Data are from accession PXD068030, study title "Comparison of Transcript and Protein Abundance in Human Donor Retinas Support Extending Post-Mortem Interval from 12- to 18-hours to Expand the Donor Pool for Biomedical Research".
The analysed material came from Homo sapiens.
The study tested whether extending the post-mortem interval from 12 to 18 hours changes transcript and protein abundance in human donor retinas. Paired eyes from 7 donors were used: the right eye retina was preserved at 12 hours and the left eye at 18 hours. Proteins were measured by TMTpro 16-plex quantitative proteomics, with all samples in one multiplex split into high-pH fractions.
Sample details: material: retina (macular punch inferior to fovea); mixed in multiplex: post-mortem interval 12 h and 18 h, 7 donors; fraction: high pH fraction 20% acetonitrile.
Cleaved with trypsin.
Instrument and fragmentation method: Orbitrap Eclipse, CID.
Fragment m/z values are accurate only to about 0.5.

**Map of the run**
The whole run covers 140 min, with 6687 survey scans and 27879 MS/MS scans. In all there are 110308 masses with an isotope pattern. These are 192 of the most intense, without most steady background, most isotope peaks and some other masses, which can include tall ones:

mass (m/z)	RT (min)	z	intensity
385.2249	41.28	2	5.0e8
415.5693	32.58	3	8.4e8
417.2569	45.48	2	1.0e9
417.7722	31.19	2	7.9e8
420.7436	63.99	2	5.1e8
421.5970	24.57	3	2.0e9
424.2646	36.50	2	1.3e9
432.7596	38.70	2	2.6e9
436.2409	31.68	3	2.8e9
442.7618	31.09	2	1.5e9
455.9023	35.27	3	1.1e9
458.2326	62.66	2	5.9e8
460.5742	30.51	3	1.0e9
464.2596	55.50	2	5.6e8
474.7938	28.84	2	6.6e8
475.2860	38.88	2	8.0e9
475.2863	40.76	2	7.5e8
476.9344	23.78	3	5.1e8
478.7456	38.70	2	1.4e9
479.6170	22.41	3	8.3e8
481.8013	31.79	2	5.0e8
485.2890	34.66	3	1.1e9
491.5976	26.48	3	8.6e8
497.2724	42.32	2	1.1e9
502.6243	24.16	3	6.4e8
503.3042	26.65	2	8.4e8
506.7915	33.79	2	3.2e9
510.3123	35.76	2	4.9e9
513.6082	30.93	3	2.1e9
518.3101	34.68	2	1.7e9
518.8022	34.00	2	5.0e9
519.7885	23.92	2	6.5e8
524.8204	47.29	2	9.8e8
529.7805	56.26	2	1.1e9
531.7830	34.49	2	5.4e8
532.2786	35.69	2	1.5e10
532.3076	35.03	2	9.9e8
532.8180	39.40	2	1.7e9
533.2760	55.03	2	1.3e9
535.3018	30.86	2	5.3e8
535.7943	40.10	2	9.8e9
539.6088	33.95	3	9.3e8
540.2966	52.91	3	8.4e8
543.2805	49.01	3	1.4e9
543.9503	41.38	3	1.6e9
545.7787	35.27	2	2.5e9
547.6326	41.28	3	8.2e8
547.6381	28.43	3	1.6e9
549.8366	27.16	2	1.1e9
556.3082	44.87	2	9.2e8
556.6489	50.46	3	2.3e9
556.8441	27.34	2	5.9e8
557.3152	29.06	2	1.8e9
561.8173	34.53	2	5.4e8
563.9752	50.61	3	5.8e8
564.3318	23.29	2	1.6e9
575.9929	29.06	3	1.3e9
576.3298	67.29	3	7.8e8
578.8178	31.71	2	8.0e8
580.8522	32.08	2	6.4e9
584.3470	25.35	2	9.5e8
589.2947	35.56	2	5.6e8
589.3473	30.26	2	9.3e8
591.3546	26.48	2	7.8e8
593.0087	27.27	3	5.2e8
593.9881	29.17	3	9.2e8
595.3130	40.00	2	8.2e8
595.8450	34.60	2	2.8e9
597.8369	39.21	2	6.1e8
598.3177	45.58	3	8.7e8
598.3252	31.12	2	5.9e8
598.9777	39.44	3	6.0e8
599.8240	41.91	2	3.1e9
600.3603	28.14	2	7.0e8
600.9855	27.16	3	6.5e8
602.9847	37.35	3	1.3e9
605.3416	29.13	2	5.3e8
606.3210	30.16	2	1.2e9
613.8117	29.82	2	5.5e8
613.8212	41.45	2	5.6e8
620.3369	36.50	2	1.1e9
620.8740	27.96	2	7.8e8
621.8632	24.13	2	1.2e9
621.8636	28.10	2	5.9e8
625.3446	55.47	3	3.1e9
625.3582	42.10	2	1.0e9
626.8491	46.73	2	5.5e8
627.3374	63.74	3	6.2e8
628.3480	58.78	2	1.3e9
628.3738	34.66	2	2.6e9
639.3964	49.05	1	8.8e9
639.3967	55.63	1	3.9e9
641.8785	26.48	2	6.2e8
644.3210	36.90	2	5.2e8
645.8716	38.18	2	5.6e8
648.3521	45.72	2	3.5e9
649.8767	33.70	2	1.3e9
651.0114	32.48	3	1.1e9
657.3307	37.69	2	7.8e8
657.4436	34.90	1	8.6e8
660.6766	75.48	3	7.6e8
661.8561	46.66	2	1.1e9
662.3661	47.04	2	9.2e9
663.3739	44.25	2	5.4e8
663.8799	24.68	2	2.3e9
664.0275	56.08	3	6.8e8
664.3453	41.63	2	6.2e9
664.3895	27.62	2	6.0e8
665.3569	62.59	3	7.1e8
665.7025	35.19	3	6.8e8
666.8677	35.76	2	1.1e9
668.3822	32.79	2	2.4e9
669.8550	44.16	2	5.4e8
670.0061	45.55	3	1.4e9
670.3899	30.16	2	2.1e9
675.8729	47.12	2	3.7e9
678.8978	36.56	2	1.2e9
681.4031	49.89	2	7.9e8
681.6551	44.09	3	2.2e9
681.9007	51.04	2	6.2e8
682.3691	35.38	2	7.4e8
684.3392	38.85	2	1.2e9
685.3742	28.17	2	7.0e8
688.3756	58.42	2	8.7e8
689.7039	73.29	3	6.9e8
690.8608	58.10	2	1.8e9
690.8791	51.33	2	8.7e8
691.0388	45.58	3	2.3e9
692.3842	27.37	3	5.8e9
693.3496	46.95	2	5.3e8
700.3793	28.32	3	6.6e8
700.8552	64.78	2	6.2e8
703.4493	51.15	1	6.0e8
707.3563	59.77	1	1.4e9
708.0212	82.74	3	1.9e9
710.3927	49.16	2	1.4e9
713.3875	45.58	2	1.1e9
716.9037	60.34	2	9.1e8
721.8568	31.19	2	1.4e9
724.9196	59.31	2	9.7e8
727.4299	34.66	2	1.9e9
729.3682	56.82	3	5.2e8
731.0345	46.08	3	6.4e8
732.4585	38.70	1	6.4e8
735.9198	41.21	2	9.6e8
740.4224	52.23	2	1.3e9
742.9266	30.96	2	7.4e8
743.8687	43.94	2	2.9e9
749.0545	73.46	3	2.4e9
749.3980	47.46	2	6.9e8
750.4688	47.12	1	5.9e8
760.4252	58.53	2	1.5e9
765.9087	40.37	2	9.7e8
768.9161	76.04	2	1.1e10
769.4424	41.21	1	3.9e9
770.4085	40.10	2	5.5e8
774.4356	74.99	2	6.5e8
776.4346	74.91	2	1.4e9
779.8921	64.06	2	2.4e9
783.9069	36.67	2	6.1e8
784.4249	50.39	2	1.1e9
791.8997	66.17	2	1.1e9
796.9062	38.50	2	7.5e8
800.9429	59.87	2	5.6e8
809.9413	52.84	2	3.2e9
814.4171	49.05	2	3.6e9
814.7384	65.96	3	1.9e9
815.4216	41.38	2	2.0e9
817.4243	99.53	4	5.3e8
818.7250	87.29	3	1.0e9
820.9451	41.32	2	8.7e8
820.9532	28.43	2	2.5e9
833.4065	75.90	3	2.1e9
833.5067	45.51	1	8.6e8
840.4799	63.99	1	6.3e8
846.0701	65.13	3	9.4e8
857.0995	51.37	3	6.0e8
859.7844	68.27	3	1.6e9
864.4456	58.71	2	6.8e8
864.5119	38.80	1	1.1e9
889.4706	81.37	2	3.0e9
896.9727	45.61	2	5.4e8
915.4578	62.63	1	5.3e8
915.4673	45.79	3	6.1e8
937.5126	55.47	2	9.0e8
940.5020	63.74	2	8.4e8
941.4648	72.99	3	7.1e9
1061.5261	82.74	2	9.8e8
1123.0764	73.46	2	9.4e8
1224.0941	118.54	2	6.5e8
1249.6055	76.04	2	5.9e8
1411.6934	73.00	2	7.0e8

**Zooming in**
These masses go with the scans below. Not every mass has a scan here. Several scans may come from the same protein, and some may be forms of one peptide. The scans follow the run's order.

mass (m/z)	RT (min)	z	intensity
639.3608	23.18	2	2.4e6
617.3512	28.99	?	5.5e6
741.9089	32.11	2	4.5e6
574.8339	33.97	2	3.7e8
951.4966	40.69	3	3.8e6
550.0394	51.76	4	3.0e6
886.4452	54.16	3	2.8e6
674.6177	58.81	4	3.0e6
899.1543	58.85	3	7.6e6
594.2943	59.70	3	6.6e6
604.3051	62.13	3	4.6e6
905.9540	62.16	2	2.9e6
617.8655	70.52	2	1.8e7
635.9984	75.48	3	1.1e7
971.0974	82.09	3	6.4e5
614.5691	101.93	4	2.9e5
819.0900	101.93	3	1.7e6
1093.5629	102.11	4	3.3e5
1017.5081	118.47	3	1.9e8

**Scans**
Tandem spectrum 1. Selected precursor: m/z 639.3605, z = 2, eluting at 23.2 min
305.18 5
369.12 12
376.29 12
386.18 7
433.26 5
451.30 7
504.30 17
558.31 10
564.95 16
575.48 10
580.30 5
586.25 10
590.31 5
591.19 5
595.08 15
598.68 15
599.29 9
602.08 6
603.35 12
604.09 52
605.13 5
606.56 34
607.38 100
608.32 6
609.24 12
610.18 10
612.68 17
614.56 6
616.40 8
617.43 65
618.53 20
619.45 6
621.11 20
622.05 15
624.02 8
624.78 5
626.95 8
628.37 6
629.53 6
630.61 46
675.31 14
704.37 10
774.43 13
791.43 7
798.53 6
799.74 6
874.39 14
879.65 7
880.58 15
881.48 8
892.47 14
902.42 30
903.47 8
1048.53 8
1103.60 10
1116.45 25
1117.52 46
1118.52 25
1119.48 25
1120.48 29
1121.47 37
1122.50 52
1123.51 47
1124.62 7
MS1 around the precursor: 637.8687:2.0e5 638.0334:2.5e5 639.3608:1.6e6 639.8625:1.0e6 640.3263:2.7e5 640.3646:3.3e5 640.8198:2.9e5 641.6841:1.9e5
What it could be:
#1 [TMTpro]-AGAVTSTPNR - firm, 99%
From: Protein phosphatase 1H (PPM1H, Q9ULR3)
Assigned peaks: 386.18 y3 | 675.31 y6 | 774.43 y7 | 902.42 y9 | 376.29 b1 | 433.26 b2 | 504.30 b3 | 603.35 b4 | 704.37 b5 | 791.43 b6 | 892.47 b7 | 1103.60 b9 | 369.12 y3-NH3 | 874.39 b7-H2O | 575.48 a4 | 630.61 precursor-H2O 2+ | 903.47 y9 iso1

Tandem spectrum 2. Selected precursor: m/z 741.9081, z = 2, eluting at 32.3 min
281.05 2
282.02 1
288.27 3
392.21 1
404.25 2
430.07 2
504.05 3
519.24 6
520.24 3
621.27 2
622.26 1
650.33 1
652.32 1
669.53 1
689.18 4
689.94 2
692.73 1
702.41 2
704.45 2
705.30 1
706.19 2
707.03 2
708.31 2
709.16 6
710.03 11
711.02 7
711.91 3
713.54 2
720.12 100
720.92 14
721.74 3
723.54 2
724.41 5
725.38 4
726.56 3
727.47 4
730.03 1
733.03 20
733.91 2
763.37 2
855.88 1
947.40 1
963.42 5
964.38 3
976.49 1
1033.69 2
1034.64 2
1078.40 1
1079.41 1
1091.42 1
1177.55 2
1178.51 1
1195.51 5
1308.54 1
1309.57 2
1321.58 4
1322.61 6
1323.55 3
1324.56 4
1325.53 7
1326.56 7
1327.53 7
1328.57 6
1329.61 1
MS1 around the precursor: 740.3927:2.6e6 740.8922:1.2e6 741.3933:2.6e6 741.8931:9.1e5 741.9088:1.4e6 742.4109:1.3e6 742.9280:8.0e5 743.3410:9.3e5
What it could be:
#1 [TMTpro]-SQTVSTASELR - firm, 98%
From: Syndetin (VPS50, Q96JG6)
Assigned peaks: 504.05 y4 | 963.42 y9 | 621.27 b3 | 720.12 b4 | 1195.51 b9 | 733.03 precursor-H2O 2+ | 964.38 y9 iso1

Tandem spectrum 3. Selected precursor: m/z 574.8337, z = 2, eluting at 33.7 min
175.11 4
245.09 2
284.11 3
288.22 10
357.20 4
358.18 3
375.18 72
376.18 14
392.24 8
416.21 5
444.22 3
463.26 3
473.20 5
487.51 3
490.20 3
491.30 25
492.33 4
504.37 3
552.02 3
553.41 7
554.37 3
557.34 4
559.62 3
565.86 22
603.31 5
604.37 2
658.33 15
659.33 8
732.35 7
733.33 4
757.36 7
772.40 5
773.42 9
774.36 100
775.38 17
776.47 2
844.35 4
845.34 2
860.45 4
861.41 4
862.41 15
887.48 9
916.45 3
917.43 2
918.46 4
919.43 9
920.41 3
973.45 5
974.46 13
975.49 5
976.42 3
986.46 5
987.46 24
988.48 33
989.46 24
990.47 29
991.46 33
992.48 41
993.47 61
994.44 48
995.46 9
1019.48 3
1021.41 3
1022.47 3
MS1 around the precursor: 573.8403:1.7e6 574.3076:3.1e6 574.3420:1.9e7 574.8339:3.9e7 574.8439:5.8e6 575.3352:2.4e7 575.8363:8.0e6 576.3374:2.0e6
What it could be:
#1 [TMTpro]-ANLEELR - fair, 75%
#2 [TMTpro]-ANIEELR - speculative, 15%
Leucine and isoleucine cannot be told apart here.
From: Cingulin-like protein 1 (CGNL1, Q0VF96) (or a close relative)
Assigned peaks (first sequence): 175.11 y1 | 288.22 y2 | 773.42 y6 | 376.18 b1 | 490.20 b2 | 603.31 b3 | 732.35 b4 | 861.41 b5 | 974.46 b6 | 473.20 b2-NH3 | 844.35 b5-NH3 | 565.86 precursor-H2O 2+ | 604.37 b3 iso1 | 733.33 b4 iso1 | 845.34 b5-NH3 iso1 | 975.49 b6 iso1

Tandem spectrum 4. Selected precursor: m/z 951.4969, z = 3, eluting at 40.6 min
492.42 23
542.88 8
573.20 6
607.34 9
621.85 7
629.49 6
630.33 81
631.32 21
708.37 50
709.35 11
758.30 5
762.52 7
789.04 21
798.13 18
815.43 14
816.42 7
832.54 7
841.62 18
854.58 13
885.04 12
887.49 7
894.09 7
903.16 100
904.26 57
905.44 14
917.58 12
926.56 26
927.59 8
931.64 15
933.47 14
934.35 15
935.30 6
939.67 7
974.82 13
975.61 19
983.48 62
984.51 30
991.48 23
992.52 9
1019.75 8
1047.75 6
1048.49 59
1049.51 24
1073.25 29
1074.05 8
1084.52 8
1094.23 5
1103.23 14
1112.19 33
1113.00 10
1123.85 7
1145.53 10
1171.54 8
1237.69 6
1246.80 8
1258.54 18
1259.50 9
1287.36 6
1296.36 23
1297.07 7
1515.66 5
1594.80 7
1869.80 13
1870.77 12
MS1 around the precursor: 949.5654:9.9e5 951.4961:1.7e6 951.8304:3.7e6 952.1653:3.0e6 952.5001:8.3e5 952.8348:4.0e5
What it could be:
#1 [TMTpro]-SSGATPVSGPPPPSASSTPAGQPTAVSR - good, 90%
From: SRC kinase signaling inhibitor 1 (SRCIN1, Q9C0H9)
Assigned peaks: 630.33 y6 | 758.30 y7 | 815.43 y8 | 983.48 y10 | 492.42 y10 2+ | 1084.52 y11 | 542.88 y11 2+ | 1171.54 y12 | 1258.54 y13 | 854.58 y18 2+ | 903.16 y19 2+ | 931.64 y20 2+ | 1073.25 y23 2+ | 1123.85 y24 2+ | 607.34 b4 | 708.37 b5 | 991.48 b8 | 1048.49 b9 | 1145.53 b10 | 621.85 b11 2+ | 762.52 b14 2+ | 1594.80 b15 | 798.13 b15 2+ | 841.62 b16 2+ | 885.04 b17 2+ | 1869.80 b18 | 1019.75 b20 2+ | 1112.19 b22 2+ | 1246.80 b25 2+ | 1296.36 b26 2+ | 894.09 y19-H2O 2+ | 789.04 b15-H2O 2+ | 832.54 b16-H2O 2+ | 926.56 b18-H2O 2+ | 1103.23 b22-H2O 2+ | 1237.69 b25-H2O 2+ | 1287.36 b26-H2O 2+ | 974.82 y21 2+ or b19-H2O 2+ | 631.32 y6 iso1 | 709.35 b5 iso1 | 816.42 y8 iso1 | 984.51 y10 iso1 | 992.52 b8 iso1 | 1049.51 b9 iso1 | 1259.50 y13 iso1 | 1870.77 b18 iso1

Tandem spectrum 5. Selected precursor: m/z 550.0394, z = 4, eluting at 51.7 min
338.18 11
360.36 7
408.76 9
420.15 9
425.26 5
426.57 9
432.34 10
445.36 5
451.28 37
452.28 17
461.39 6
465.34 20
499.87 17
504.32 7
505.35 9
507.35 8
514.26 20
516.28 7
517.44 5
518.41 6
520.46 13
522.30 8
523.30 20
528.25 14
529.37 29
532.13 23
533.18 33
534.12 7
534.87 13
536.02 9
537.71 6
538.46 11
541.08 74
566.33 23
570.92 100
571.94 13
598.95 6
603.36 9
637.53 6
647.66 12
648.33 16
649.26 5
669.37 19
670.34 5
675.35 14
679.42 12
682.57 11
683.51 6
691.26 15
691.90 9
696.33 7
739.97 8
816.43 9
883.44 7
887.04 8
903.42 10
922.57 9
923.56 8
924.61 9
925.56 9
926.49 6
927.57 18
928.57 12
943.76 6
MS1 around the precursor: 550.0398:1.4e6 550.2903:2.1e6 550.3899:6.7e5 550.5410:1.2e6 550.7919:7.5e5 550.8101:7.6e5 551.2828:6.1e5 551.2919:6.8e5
What it could be:
#1 [TMTpro]-REEPLPNPGSFDELHR - firm, 99%
From: Mitochondrial import receptor subunit TOM40B (TOMM40L, Q969M1)
Assigned peaks: 425.26 y3 | 669.37 y5 | 903.42 y7 | 529.37 y9 2+ | 739.97 y13 2+ | 461.39 b1 | 360.36 b3 2+ | 465.34 b5 2+ | 570.92 b7 2+ | 887.04 b13 2+ | 943.76 b14 2+ | 408.76 b4 2+ or y6 2+ | 682.57 b10-H2O 2+ or y12-H2O 2+ | 816.43 y6 or b4 | 670.34 y5 iso1

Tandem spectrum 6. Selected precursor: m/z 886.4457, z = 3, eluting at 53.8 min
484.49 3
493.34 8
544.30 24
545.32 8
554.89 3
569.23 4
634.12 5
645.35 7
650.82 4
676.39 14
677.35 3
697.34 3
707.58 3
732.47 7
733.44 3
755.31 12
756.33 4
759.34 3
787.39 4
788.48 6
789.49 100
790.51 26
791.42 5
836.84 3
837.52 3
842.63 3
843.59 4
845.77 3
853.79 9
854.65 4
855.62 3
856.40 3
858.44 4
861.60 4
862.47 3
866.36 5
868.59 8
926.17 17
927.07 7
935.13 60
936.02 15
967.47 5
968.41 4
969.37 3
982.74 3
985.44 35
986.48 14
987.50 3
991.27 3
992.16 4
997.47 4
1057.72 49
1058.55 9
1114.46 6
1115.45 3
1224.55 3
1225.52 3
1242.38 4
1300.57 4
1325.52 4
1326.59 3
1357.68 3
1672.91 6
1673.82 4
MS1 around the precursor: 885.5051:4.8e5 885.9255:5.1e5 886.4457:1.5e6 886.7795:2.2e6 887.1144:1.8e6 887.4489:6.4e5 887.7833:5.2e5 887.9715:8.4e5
What it could be:
#1 [TMTpro]-NSAVLPPTC[Carbamidomethyl]LGEEPENTPANSR - firm, 99%
From: Protein phosphatase 1H (PPM1H, Q9ULR3)
Assigned peaks: 544.30 y5 | 645.35 y6 | 759.34 y7 | 985.44 y9 | 493.34 y9 2+ | 1114.46 y10 | 1300.57 y12 | 650.82 y12 2+ | 707.58 y13 2+ | 787.39 y14 2+ | 935.13 y17 2+ | 676.39 b4 | 789.49 b5 | 1357.68 b10 | 1672.91 b13 | 1057.72 b17 2+ | 967.47 y9-H2O | 926.17 y17-H2O 2+ | 868.59 b6-H2O | 545.32 y5 iso1 | 677.35 b4 iso1 | 790.51 b5 iso1 | 986.48 y9 iso1 | 1115.45 y10 iso1 | 1673.82 b13 iso1

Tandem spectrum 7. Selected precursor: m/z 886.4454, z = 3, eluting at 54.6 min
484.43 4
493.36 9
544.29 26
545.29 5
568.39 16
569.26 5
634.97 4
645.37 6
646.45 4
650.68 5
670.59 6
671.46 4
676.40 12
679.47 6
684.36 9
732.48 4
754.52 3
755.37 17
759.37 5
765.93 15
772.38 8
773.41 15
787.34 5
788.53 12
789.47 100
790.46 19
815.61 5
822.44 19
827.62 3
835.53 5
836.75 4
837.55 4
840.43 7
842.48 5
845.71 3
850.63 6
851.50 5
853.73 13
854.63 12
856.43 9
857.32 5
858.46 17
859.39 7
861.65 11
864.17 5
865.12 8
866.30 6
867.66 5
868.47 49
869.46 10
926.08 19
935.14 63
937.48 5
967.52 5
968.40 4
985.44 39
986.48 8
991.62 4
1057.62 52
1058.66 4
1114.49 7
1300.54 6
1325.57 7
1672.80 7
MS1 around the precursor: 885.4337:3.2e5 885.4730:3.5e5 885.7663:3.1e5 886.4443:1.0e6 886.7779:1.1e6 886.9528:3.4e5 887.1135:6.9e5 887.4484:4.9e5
Same precursor as scan 6. The peaks in common include scan 6's y6, y7, y9, y9 2+, y10, y12, y14 2+ and y17 2+.
What it could be:
#1 [TMTpro]-NSAVLPPTC[Carbamidomethyl]LGEEPENTPANSR - good, 90%
From: Protein phosphatase 1H (PPM1H, Q9ULR3)
Assigned peaks: 544.29 y5 | 645.37 y6 | 759.37 y7 | 985.44 y9 | 493.36 y9 2+ | 1114.49 y10 | 1300.54 y12 | 787.34 y14 2+ | 935.14 y17 2+ | 991.62 y18 2+ | 676.40 b4 | 789.47 b5 | 1672.80 b13 | 1057.62 b17 2+ | 967.52 y9-H2O | 926.08 y17-H2O 2+ | 868.47 b6-H2O | 858.46 a6 | 545.29 y5 iso1 | 790.46 b5 iso1 | 869.46 b6-H2O iso1 | 986.48 y9 iso1

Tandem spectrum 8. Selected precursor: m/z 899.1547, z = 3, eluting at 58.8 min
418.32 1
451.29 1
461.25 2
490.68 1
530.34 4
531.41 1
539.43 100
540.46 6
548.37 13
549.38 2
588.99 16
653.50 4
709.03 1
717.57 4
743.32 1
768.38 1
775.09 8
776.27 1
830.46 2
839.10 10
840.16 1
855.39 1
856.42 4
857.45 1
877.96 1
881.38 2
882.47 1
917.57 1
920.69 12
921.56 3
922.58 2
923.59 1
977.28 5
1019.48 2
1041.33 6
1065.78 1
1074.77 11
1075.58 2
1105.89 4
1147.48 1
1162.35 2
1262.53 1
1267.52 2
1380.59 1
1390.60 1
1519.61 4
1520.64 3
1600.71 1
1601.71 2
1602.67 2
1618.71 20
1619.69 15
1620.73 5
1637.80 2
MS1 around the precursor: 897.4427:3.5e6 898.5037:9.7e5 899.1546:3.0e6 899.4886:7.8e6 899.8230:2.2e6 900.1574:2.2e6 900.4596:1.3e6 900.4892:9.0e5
What it could be:
#1 NEELEQLYQDQEVPK[TMTpro]PK[TMTpro] - firm, 99%
From: Pyridoxine-5'-phosphate oxidase (PNPO, Q9NVS9)
Assigned peaks: 548.37 y2 | 539.43 y4 2+ | 588.99 y5 2+ | 653.50 y6 2+ | 717.57 y7 2+ | 839.10 y9 2+ | 920.69 y10 2+ | 977.28 y11 2+ | 1041.33 y12 2+ | 1105.89 y13 2+ | 743.32 b6 | 856.42 b7 | 1019.48 b8 | 1147.48 b9 | 1262.53 b10 | 1390.60 b11 | 1519.61 b12 | 1618.71 b13 | 1074.77 b15 2+ | 530.34 y2-H2O | 1601.71 b13-NH3 | 531.41 y2-H2O iso1 | 549.38 y2 iso1 | 857.45 b7 iso1 | 1520.64 b12 iso1 | 1602.67 b13-NH3 iso1 | 1619.69 b13 iso1

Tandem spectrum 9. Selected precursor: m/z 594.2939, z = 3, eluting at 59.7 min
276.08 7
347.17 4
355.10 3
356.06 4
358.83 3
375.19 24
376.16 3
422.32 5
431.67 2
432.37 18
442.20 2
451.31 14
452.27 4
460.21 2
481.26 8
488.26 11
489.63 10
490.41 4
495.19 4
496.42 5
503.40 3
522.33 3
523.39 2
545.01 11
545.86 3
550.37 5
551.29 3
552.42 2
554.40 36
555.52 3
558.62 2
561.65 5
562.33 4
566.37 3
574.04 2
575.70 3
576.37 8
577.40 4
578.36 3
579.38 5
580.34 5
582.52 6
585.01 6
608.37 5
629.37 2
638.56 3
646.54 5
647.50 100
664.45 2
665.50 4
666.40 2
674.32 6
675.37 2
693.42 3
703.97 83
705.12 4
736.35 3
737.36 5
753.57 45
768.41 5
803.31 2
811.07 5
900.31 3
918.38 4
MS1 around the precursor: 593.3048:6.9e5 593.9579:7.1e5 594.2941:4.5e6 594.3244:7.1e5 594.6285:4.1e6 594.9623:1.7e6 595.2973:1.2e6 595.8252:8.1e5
What it could be:
#1 C[Carbamidomethyl]DVLWEDFHQK[TMTpro] - firm, 99%
From: Amphiphysin (AMPH, P49418)
Assigned peaks: 451.31 y1 | 579.38 y2 | 432.37 y4 2+ | 489.63 y5 2+ | 554.40 y6 2+ | 647.50 y7 2+ | 703.97 y8 2+ | 753.57 y9 2+ | 276.08 b2 | 375.19 b3 | 488.26 b4 | 674.32 b5 | 803.31 b6 | 918.38 b7 | 347.17 a3 | 376.16 b3 iso1 | 452.27 y1 iso1 | 675.37 b5 iso1

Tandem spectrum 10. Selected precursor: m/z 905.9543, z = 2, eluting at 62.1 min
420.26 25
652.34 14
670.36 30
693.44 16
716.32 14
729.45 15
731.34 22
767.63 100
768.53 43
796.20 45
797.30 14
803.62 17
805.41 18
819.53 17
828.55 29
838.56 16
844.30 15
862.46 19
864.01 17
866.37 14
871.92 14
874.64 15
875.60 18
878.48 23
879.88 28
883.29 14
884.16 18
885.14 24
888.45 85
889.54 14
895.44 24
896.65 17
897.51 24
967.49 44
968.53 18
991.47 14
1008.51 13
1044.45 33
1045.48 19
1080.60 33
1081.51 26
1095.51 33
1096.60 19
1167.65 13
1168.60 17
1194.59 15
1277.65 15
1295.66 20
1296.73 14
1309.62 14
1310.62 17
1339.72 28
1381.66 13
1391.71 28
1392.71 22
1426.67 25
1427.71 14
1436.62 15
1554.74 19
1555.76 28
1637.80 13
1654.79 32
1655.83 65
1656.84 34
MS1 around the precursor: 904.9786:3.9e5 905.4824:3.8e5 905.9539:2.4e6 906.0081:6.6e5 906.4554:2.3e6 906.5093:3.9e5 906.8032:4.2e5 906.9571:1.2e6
What it could be:
#1 [TMTpro]-ALYDAELSQMQTH - firm, 99%
From: Keratin, type II cytoskeletal 6A (KRT6A, P02538) (or a close relative), a common contaminant
Assigned peaks: 731.34 y6 | 844.30 y7 | 1044.45 y9 | 652.34 b3 | 838.56 b5 | 967.49 b6 | 1080.60 b7 | 1167.65 b8 | 1295.66 b9 | 1426.67 b10 | 1554.74 b11 | 1655.83 b12 | 1277.65 b9-H2O | 1637.80 b12-H2O | 968.53 b6 iso1 | 1045.48 y9 iso1 | 1081.51 b7 iso1 | 1296.73 b9 iso1 | 1427.71 b10 iso1 | 1656.84 b12 iso1

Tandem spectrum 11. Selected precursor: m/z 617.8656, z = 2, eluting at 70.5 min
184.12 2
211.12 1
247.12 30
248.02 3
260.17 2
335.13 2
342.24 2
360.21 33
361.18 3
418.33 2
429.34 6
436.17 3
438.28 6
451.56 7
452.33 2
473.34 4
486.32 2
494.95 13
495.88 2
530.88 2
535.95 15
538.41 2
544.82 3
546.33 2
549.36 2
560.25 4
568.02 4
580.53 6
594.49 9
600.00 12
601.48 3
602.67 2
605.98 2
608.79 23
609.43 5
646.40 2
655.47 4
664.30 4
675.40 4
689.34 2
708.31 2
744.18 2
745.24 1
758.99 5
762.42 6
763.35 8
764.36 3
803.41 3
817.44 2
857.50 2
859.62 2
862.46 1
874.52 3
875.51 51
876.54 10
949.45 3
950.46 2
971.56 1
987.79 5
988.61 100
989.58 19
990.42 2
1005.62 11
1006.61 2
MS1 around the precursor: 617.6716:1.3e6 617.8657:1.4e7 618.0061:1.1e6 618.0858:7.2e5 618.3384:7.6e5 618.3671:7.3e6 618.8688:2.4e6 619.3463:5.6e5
What it could be:
#1 [TMTpro]-IQESLIDL - good, 90%
#2 [TMTpro]-LQESLLDL - speculative, 5%
Leucine and isoleucine cannot be told apart here.
From: Syndetin (VPS50, Q96JG6) (or a close relative)
Assigned peaks (first sequence): 247.12 y2 | 360.21 y3 | 473.34 y4 | 560.25 y5 | 689.34 y6 | 817.44 y7 | 546.33 b2 | 675.40 b3 | 762.42 b4 | 875.51 b5 | 988.61 b6 | 857.50 b5-H2O | 608.79 precursor-H2O 2+ | 361.18 y3 iso1 | 876.54 b5 iso1 | 989.58 b6 iso1

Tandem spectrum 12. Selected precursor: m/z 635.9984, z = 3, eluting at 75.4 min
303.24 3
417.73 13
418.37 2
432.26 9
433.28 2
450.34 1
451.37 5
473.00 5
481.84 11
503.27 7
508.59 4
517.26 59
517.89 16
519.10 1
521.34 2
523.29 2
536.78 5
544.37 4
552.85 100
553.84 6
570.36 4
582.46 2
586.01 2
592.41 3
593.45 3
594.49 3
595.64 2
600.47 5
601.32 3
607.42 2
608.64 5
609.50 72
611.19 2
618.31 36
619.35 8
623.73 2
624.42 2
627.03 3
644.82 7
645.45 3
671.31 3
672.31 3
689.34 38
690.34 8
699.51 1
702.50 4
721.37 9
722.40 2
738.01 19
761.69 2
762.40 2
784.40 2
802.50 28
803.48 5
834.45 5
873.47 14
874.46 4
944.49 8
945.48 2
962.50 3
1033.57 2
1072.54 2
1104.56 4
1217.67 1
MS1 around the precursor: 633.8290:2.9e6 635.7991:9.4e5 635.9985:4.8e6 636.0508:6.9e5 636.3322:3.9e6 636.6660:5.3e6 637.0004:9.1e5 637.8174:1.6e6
What it could be:
#1 [TMTpro]-QCANLQAAIADAEQR - firm, 99%
From: Keratin, type II cytoskeletal 6A (KRT6A, P02538) (or a close relative), a common contaminant
Assigned peaks: 303.24 y2 | 432.26 y3 | 503.27 y4 | 618.31 y5 | 689.34 y6 | 873.47 y8 | 473.00 y9 2+ | 1072.54 y10 | 536.78 y10 2+ | 721.37 b4 | 834.45 b5 | 417.73 b5 2+ | 962.50 b6 | 481.84 b6 2+ | 1033.57 b7 | 517.26 b7 2+ | 1104.56 b8 | 552.85 b8 2+ | 1217.67 b9 | 609.50 b9 2+ | 644.82 b10 2+ | 702.50 b11 2+ | 738.01 b12 2+ | 671.31 y6-H2O | 802.50 y7 or b13 2+ | 619.35 y5 iso1 | 690.34 y6 iso1 | 722.40 b4 iso1 | 874.46 y8 iso1

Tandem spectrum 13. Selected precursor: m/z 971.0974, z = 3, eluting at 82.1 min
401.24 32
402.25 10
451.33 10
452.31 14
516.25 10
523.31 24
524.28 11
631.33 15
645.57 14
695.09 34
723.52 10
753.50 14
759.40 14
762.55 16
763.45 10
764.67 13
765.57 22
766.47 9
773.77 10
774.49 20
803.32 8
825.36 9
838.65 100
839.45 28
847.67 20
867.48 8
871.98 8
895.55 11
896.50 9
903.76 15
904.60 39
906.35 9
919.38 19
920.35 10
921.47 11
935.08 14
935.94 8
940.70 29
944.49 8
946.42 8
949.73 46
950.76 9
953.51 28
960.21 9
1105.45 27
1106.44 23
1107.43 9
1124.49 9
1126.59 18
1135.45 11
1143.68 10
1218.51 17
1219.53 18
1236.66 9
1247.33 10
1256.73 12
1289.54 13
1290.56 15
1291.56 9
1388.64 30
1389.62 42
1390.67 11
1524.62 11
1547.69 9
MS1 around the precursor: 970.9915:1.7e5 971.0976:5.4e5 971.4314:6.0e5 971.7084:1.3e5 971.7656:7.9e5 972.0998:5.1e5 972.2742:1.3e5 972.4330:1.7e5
What it could be:
#1 [TMTpro]-FAPEM[Oxidation]DDYVGTFLEGC[Carbamidomethyl]QDDPER - firm, 98%
From: Myb-binding protein 1A (MYBBP1A, Q9BQG0)
Assigned peaks: 401.24 y3 | 516.25 y4 | 631.33 y5 | 759.40 y6 | 919.38 y7 | 1105.45 y9 | 1218.51 y10 | 762.55 y13 2+ | 452.31 b1 | 523.31 b2 | 1126.59 b7 | 1289.54 b8 | 1388.64 b9 | 695.09 b9 2+ | 847.67 b12 2+ | 753.50 y13-H2O 2+ | 838.65 b12-H2O 2+ | 402.25 y3 iso1 | 524.28 b2 iso1 | 920.35 y7 iso1 | 1106.44 y9 iso1

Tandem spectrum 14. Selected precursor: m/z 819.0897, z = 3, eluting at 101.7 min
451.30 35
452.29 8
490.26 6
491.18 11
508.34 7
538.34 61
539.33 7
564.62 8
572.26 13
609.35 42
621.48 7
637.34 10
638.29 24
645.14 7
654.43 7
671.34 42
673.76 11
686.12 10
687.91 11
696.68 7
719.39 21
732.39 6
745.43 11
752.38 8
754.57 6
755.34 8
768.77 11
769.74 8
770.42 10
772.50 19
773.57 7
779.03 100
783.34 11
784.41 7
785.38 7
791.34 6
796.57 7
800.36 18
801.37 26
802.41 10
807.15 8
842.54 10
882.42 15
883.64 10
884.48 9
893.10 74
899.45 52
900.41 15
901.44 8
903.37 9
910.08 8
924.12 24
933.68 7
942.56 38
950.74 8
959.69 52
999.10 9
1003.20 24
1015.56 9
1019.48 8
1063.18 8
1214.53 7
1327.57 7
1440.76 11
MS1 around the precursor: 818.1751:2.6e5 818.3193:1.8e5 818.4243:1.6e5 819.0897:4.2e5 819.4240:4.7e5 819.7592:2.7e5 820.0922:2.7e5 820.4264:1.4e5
What it could be:
#1 NSEQIVEVGEELINEYASK[TMTpro] - firm, 99%
From: ER membrane protein complex subunit 2 (EMC2, Q15006)
Assigned peaks: 451.30 y1 | 538.34 y2 | 609.35 y3 | 772.50 y4 | 1015.56 y6 | 508.34 y6 2+ | 621.48 y8 2+ | 686.12 y9 2+ | 779.03 y11 2+ | 893.10 y13 2+ | 942.56 y14 2+ | 999.10 y15 2+ | 1063.18 y16 2+ | 572.26 b5 | 671.34 b6 | 800.36 b7 | 899.45 b8 | 1214.53 b11 | 1327.57 b12 | 1440.76 b13 | 842.54 b15 2+ | 924.12 b16 2+ | 959.69 b17 2+ | 1003.20 b18 2+ | 755.34 y4-NH3 | 933.68 y14-H2O 2+ | 783.34 b7-NH3 | 882.42 b8-NH3 | 452.29 y1 iso1 | 539.33 y2 iso1 | 773.57 y4 iso1 | 784.41 b7-NH3 iso1 | 900.41 b8 iso1

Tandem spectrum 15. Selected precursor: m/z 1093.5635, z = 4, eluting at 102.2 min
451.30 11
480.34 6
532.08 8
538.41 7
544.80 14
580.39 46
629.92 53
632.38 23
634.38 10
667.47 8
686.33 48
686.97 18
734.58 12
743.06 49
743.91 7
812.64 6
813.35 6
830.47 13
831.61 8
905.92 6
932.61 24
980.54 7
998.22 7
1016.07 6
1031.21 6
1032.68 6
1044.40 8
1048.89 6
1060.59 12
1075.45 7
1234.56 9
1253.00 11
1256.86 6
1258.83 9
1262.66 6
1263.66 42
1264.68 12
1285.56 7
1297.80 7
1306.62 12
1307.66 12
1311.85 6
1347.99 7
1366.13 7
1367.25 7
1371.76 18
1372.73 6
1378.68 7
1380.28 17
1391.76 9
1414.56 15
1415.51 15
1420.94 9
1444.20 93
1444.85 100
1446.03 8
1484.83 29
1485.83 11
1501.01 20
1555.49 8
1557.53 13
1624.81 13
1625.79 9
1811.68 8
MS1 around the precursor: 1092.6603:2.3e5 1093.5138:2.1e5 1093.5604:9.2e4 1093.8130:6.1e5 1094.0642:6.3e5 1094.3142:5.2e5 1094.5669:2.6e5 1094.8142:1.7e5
What it could be:
#1 [TMTpro]-AEEPVEEAVIIPGADADAAVGTLVSAAEGAPGEEAEAEK[TMTpro] - good, 90%
From: Amphiphysin (AMPH, P49418)
Assigned peaks: 451.30 y1 | 580.39 y2 | 980.54 y6 | 1263.66 y9 | 632.38 y9 2+ | 1391.76 y11 | 1444.20 y28 2+ | 1501.01 y29 2+ | 1557.53 y30 2+ | 634.38 b3 | 830.47 b5 | 480.34 b6 2+ | 544.80 b7 2+ | 629.92 b9 2+ | 1371.76 b10 | 686.33 b10 2+ | 1484.83 b11 | 743.06 b11 2+ | 1311.85 b24 2+ | 1060.59 y19 2+ or a7 | 831.61 b5 iso1 | 1264.68 y9 iso1 | 1372.73 b10 iso1 | 1485.83 b11 iso1

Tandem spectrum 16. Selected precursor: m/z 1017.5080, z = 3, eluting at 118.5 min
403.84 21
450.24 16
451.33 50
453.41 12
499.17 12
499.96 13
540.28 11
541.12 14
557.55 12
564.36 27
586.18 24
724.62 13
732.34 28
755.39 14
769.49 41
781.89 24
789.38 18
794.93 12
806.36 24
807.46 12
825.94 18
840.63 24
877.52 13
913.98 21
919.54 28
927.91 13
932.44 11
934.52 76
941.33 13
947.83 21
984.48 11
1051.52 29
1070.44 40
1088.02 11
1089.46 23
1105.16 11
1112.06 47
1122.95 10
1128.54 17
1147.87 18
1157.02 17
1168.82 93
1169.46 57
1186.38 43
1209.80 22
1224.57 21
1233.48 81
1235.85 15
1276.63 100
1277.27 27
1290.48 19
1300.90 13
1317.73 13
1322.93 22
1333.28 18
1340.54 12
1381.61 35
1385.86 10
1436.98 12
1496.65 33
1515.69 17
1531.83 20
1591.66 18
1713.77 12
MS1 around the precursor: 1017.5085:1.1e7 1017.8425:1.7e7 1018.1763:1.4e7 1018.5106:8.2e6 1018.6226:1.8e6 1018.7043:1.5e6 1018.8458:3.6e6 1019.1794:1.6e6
What it could be:
#1 [Acetyl]-MDPLSELQDDLTLDDTSEALNQLK[TMTpro] - firm, 99%
From: Rho GTPase-activating protein 1 (ARHGAP1, Q07960)
Assigned peaks: 451.33 y1 | 564.36 y2 | 806.36 y4 | 403.84 y4 2+ | 919.54 y5 | 769.49 y11 2+ | 825.94 y12 2+ | 1112.06 y17 2+ | 1168.82 y18 2+ | 1233.48 y19 2+ | 1276.63 y20 2+ | 1333.28 y21 2+ | 1381.61 y22 2+ | 499.17 b4 | 586.18 b5 | 1186.38 b10 | 1122.95 b20 2+ | 789.38 y4-NH3 | 1169.46 b10-NH3 | 913.98 b16-H2O 2+ | 807.46 y4 iso1

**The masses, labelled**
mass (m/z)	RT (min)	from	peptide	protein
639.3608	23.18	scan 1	[TMTpro]-AGAVTSTPNR	PPM1H
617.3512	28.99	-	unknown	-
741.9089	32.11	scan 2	[TMTpro]-SQTVSTASELR	VPS50
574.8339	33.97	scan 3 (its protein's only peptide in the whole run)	[TMTpro]-ANLEELR (I or L uncertain)	CGNL1 (or a close relative) (rests on one peptide)
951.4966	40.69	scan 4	[TMTpro]-SSGATPVSGPPPPSASSTPAGQPTAVSR	SRCIN1
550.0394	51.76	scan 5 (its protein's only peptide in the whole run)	[TMTpro]-REEPLPNPGSFDELHR	TOMM40L (rests on one peptide)
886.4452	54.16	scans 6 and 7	[TMTpro]-NSAVLPPTC[Carbamidomethyl]LGEEPENTPANSR	PPM1H
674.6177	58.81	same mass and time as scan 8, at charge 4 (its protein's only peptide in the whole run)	NEELEQLYQDQEVPK[TMTpro]PK[TMTpro]	PNPO (rests on one peptide)
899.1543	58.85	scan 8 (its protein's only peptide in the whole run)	NEELEQLYQDQEVPK[TMTpro]PK[TMTpro]	PNPO (rests on one peptide)
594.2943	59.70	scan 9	C[Carbamidomethyl]DVLWEDFHQK[TMTpro]	AMPH
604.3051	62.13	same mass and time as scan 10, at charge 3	[TMTpro]-ALYDAELSQMQTH	KRT6A (or a close relative), a contaminant
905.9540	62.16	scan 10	[TMTpro]-ALYDAELSQMQTH	KRT6A (or a close relative), a contaminant
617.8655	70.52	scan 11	[TMTpro]-IQESLIDL	VPS50 (or a close relative)
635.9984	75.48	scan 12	[TMTpro]-QCANLQAAIADAEQR	KRT6A (or a close relative), a contaminant
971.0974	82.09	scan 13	[TMTpro]-FAPEM[Oxidation]DDYVGTFLEGC[Carbamidomethyl]QDDPER	MYBBP1A
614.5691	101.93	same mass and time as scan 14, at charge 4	NSEQIVEVGEELINEYASK[TMTpro]	EMC2
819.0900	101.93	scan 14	NSEQIVEVGEELINEYASK[TMTpro]	EMC2
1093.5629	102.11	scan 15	[TMTpro]-AEEPVEEAVIIPGADADAAVGTLVSAAEGAPGEEAEAEK[TMTpro]	AMPH
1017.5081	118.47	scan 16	[Acetyl]-MDPLSELQDDLTLDDTSEALNQLK[TMTpro]	ARHGAP1

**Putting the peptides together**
- Scans 1, 6 and 7: 2 peptides of Protein phosphatase 1H (PPM1H, Q9ULR3). These scans cover residues 107-116 and 183-204 of its 514 residues.
- Scans 2 and 11: 2 peptides of Syndetin (VPS50, Q96JG6). These scans cover residues 679-686 and 767-777 of its 964 residues. 1 of the peptides could also come from a close relative.
- Scans 9 and 15: 2 peptides of Amphiphysin (AMPH, P49418). These scans cover residues 102-112 and 458-496 of its 695 residues.
- Scans 10 and 12: 2 peptides of Keratin, type II cytoskeletal 6A (KRT6A, P02538), a common contaminant. These scans cover residues 300-312 and 401-415 of its 564 residues. Each could also come from a close relative.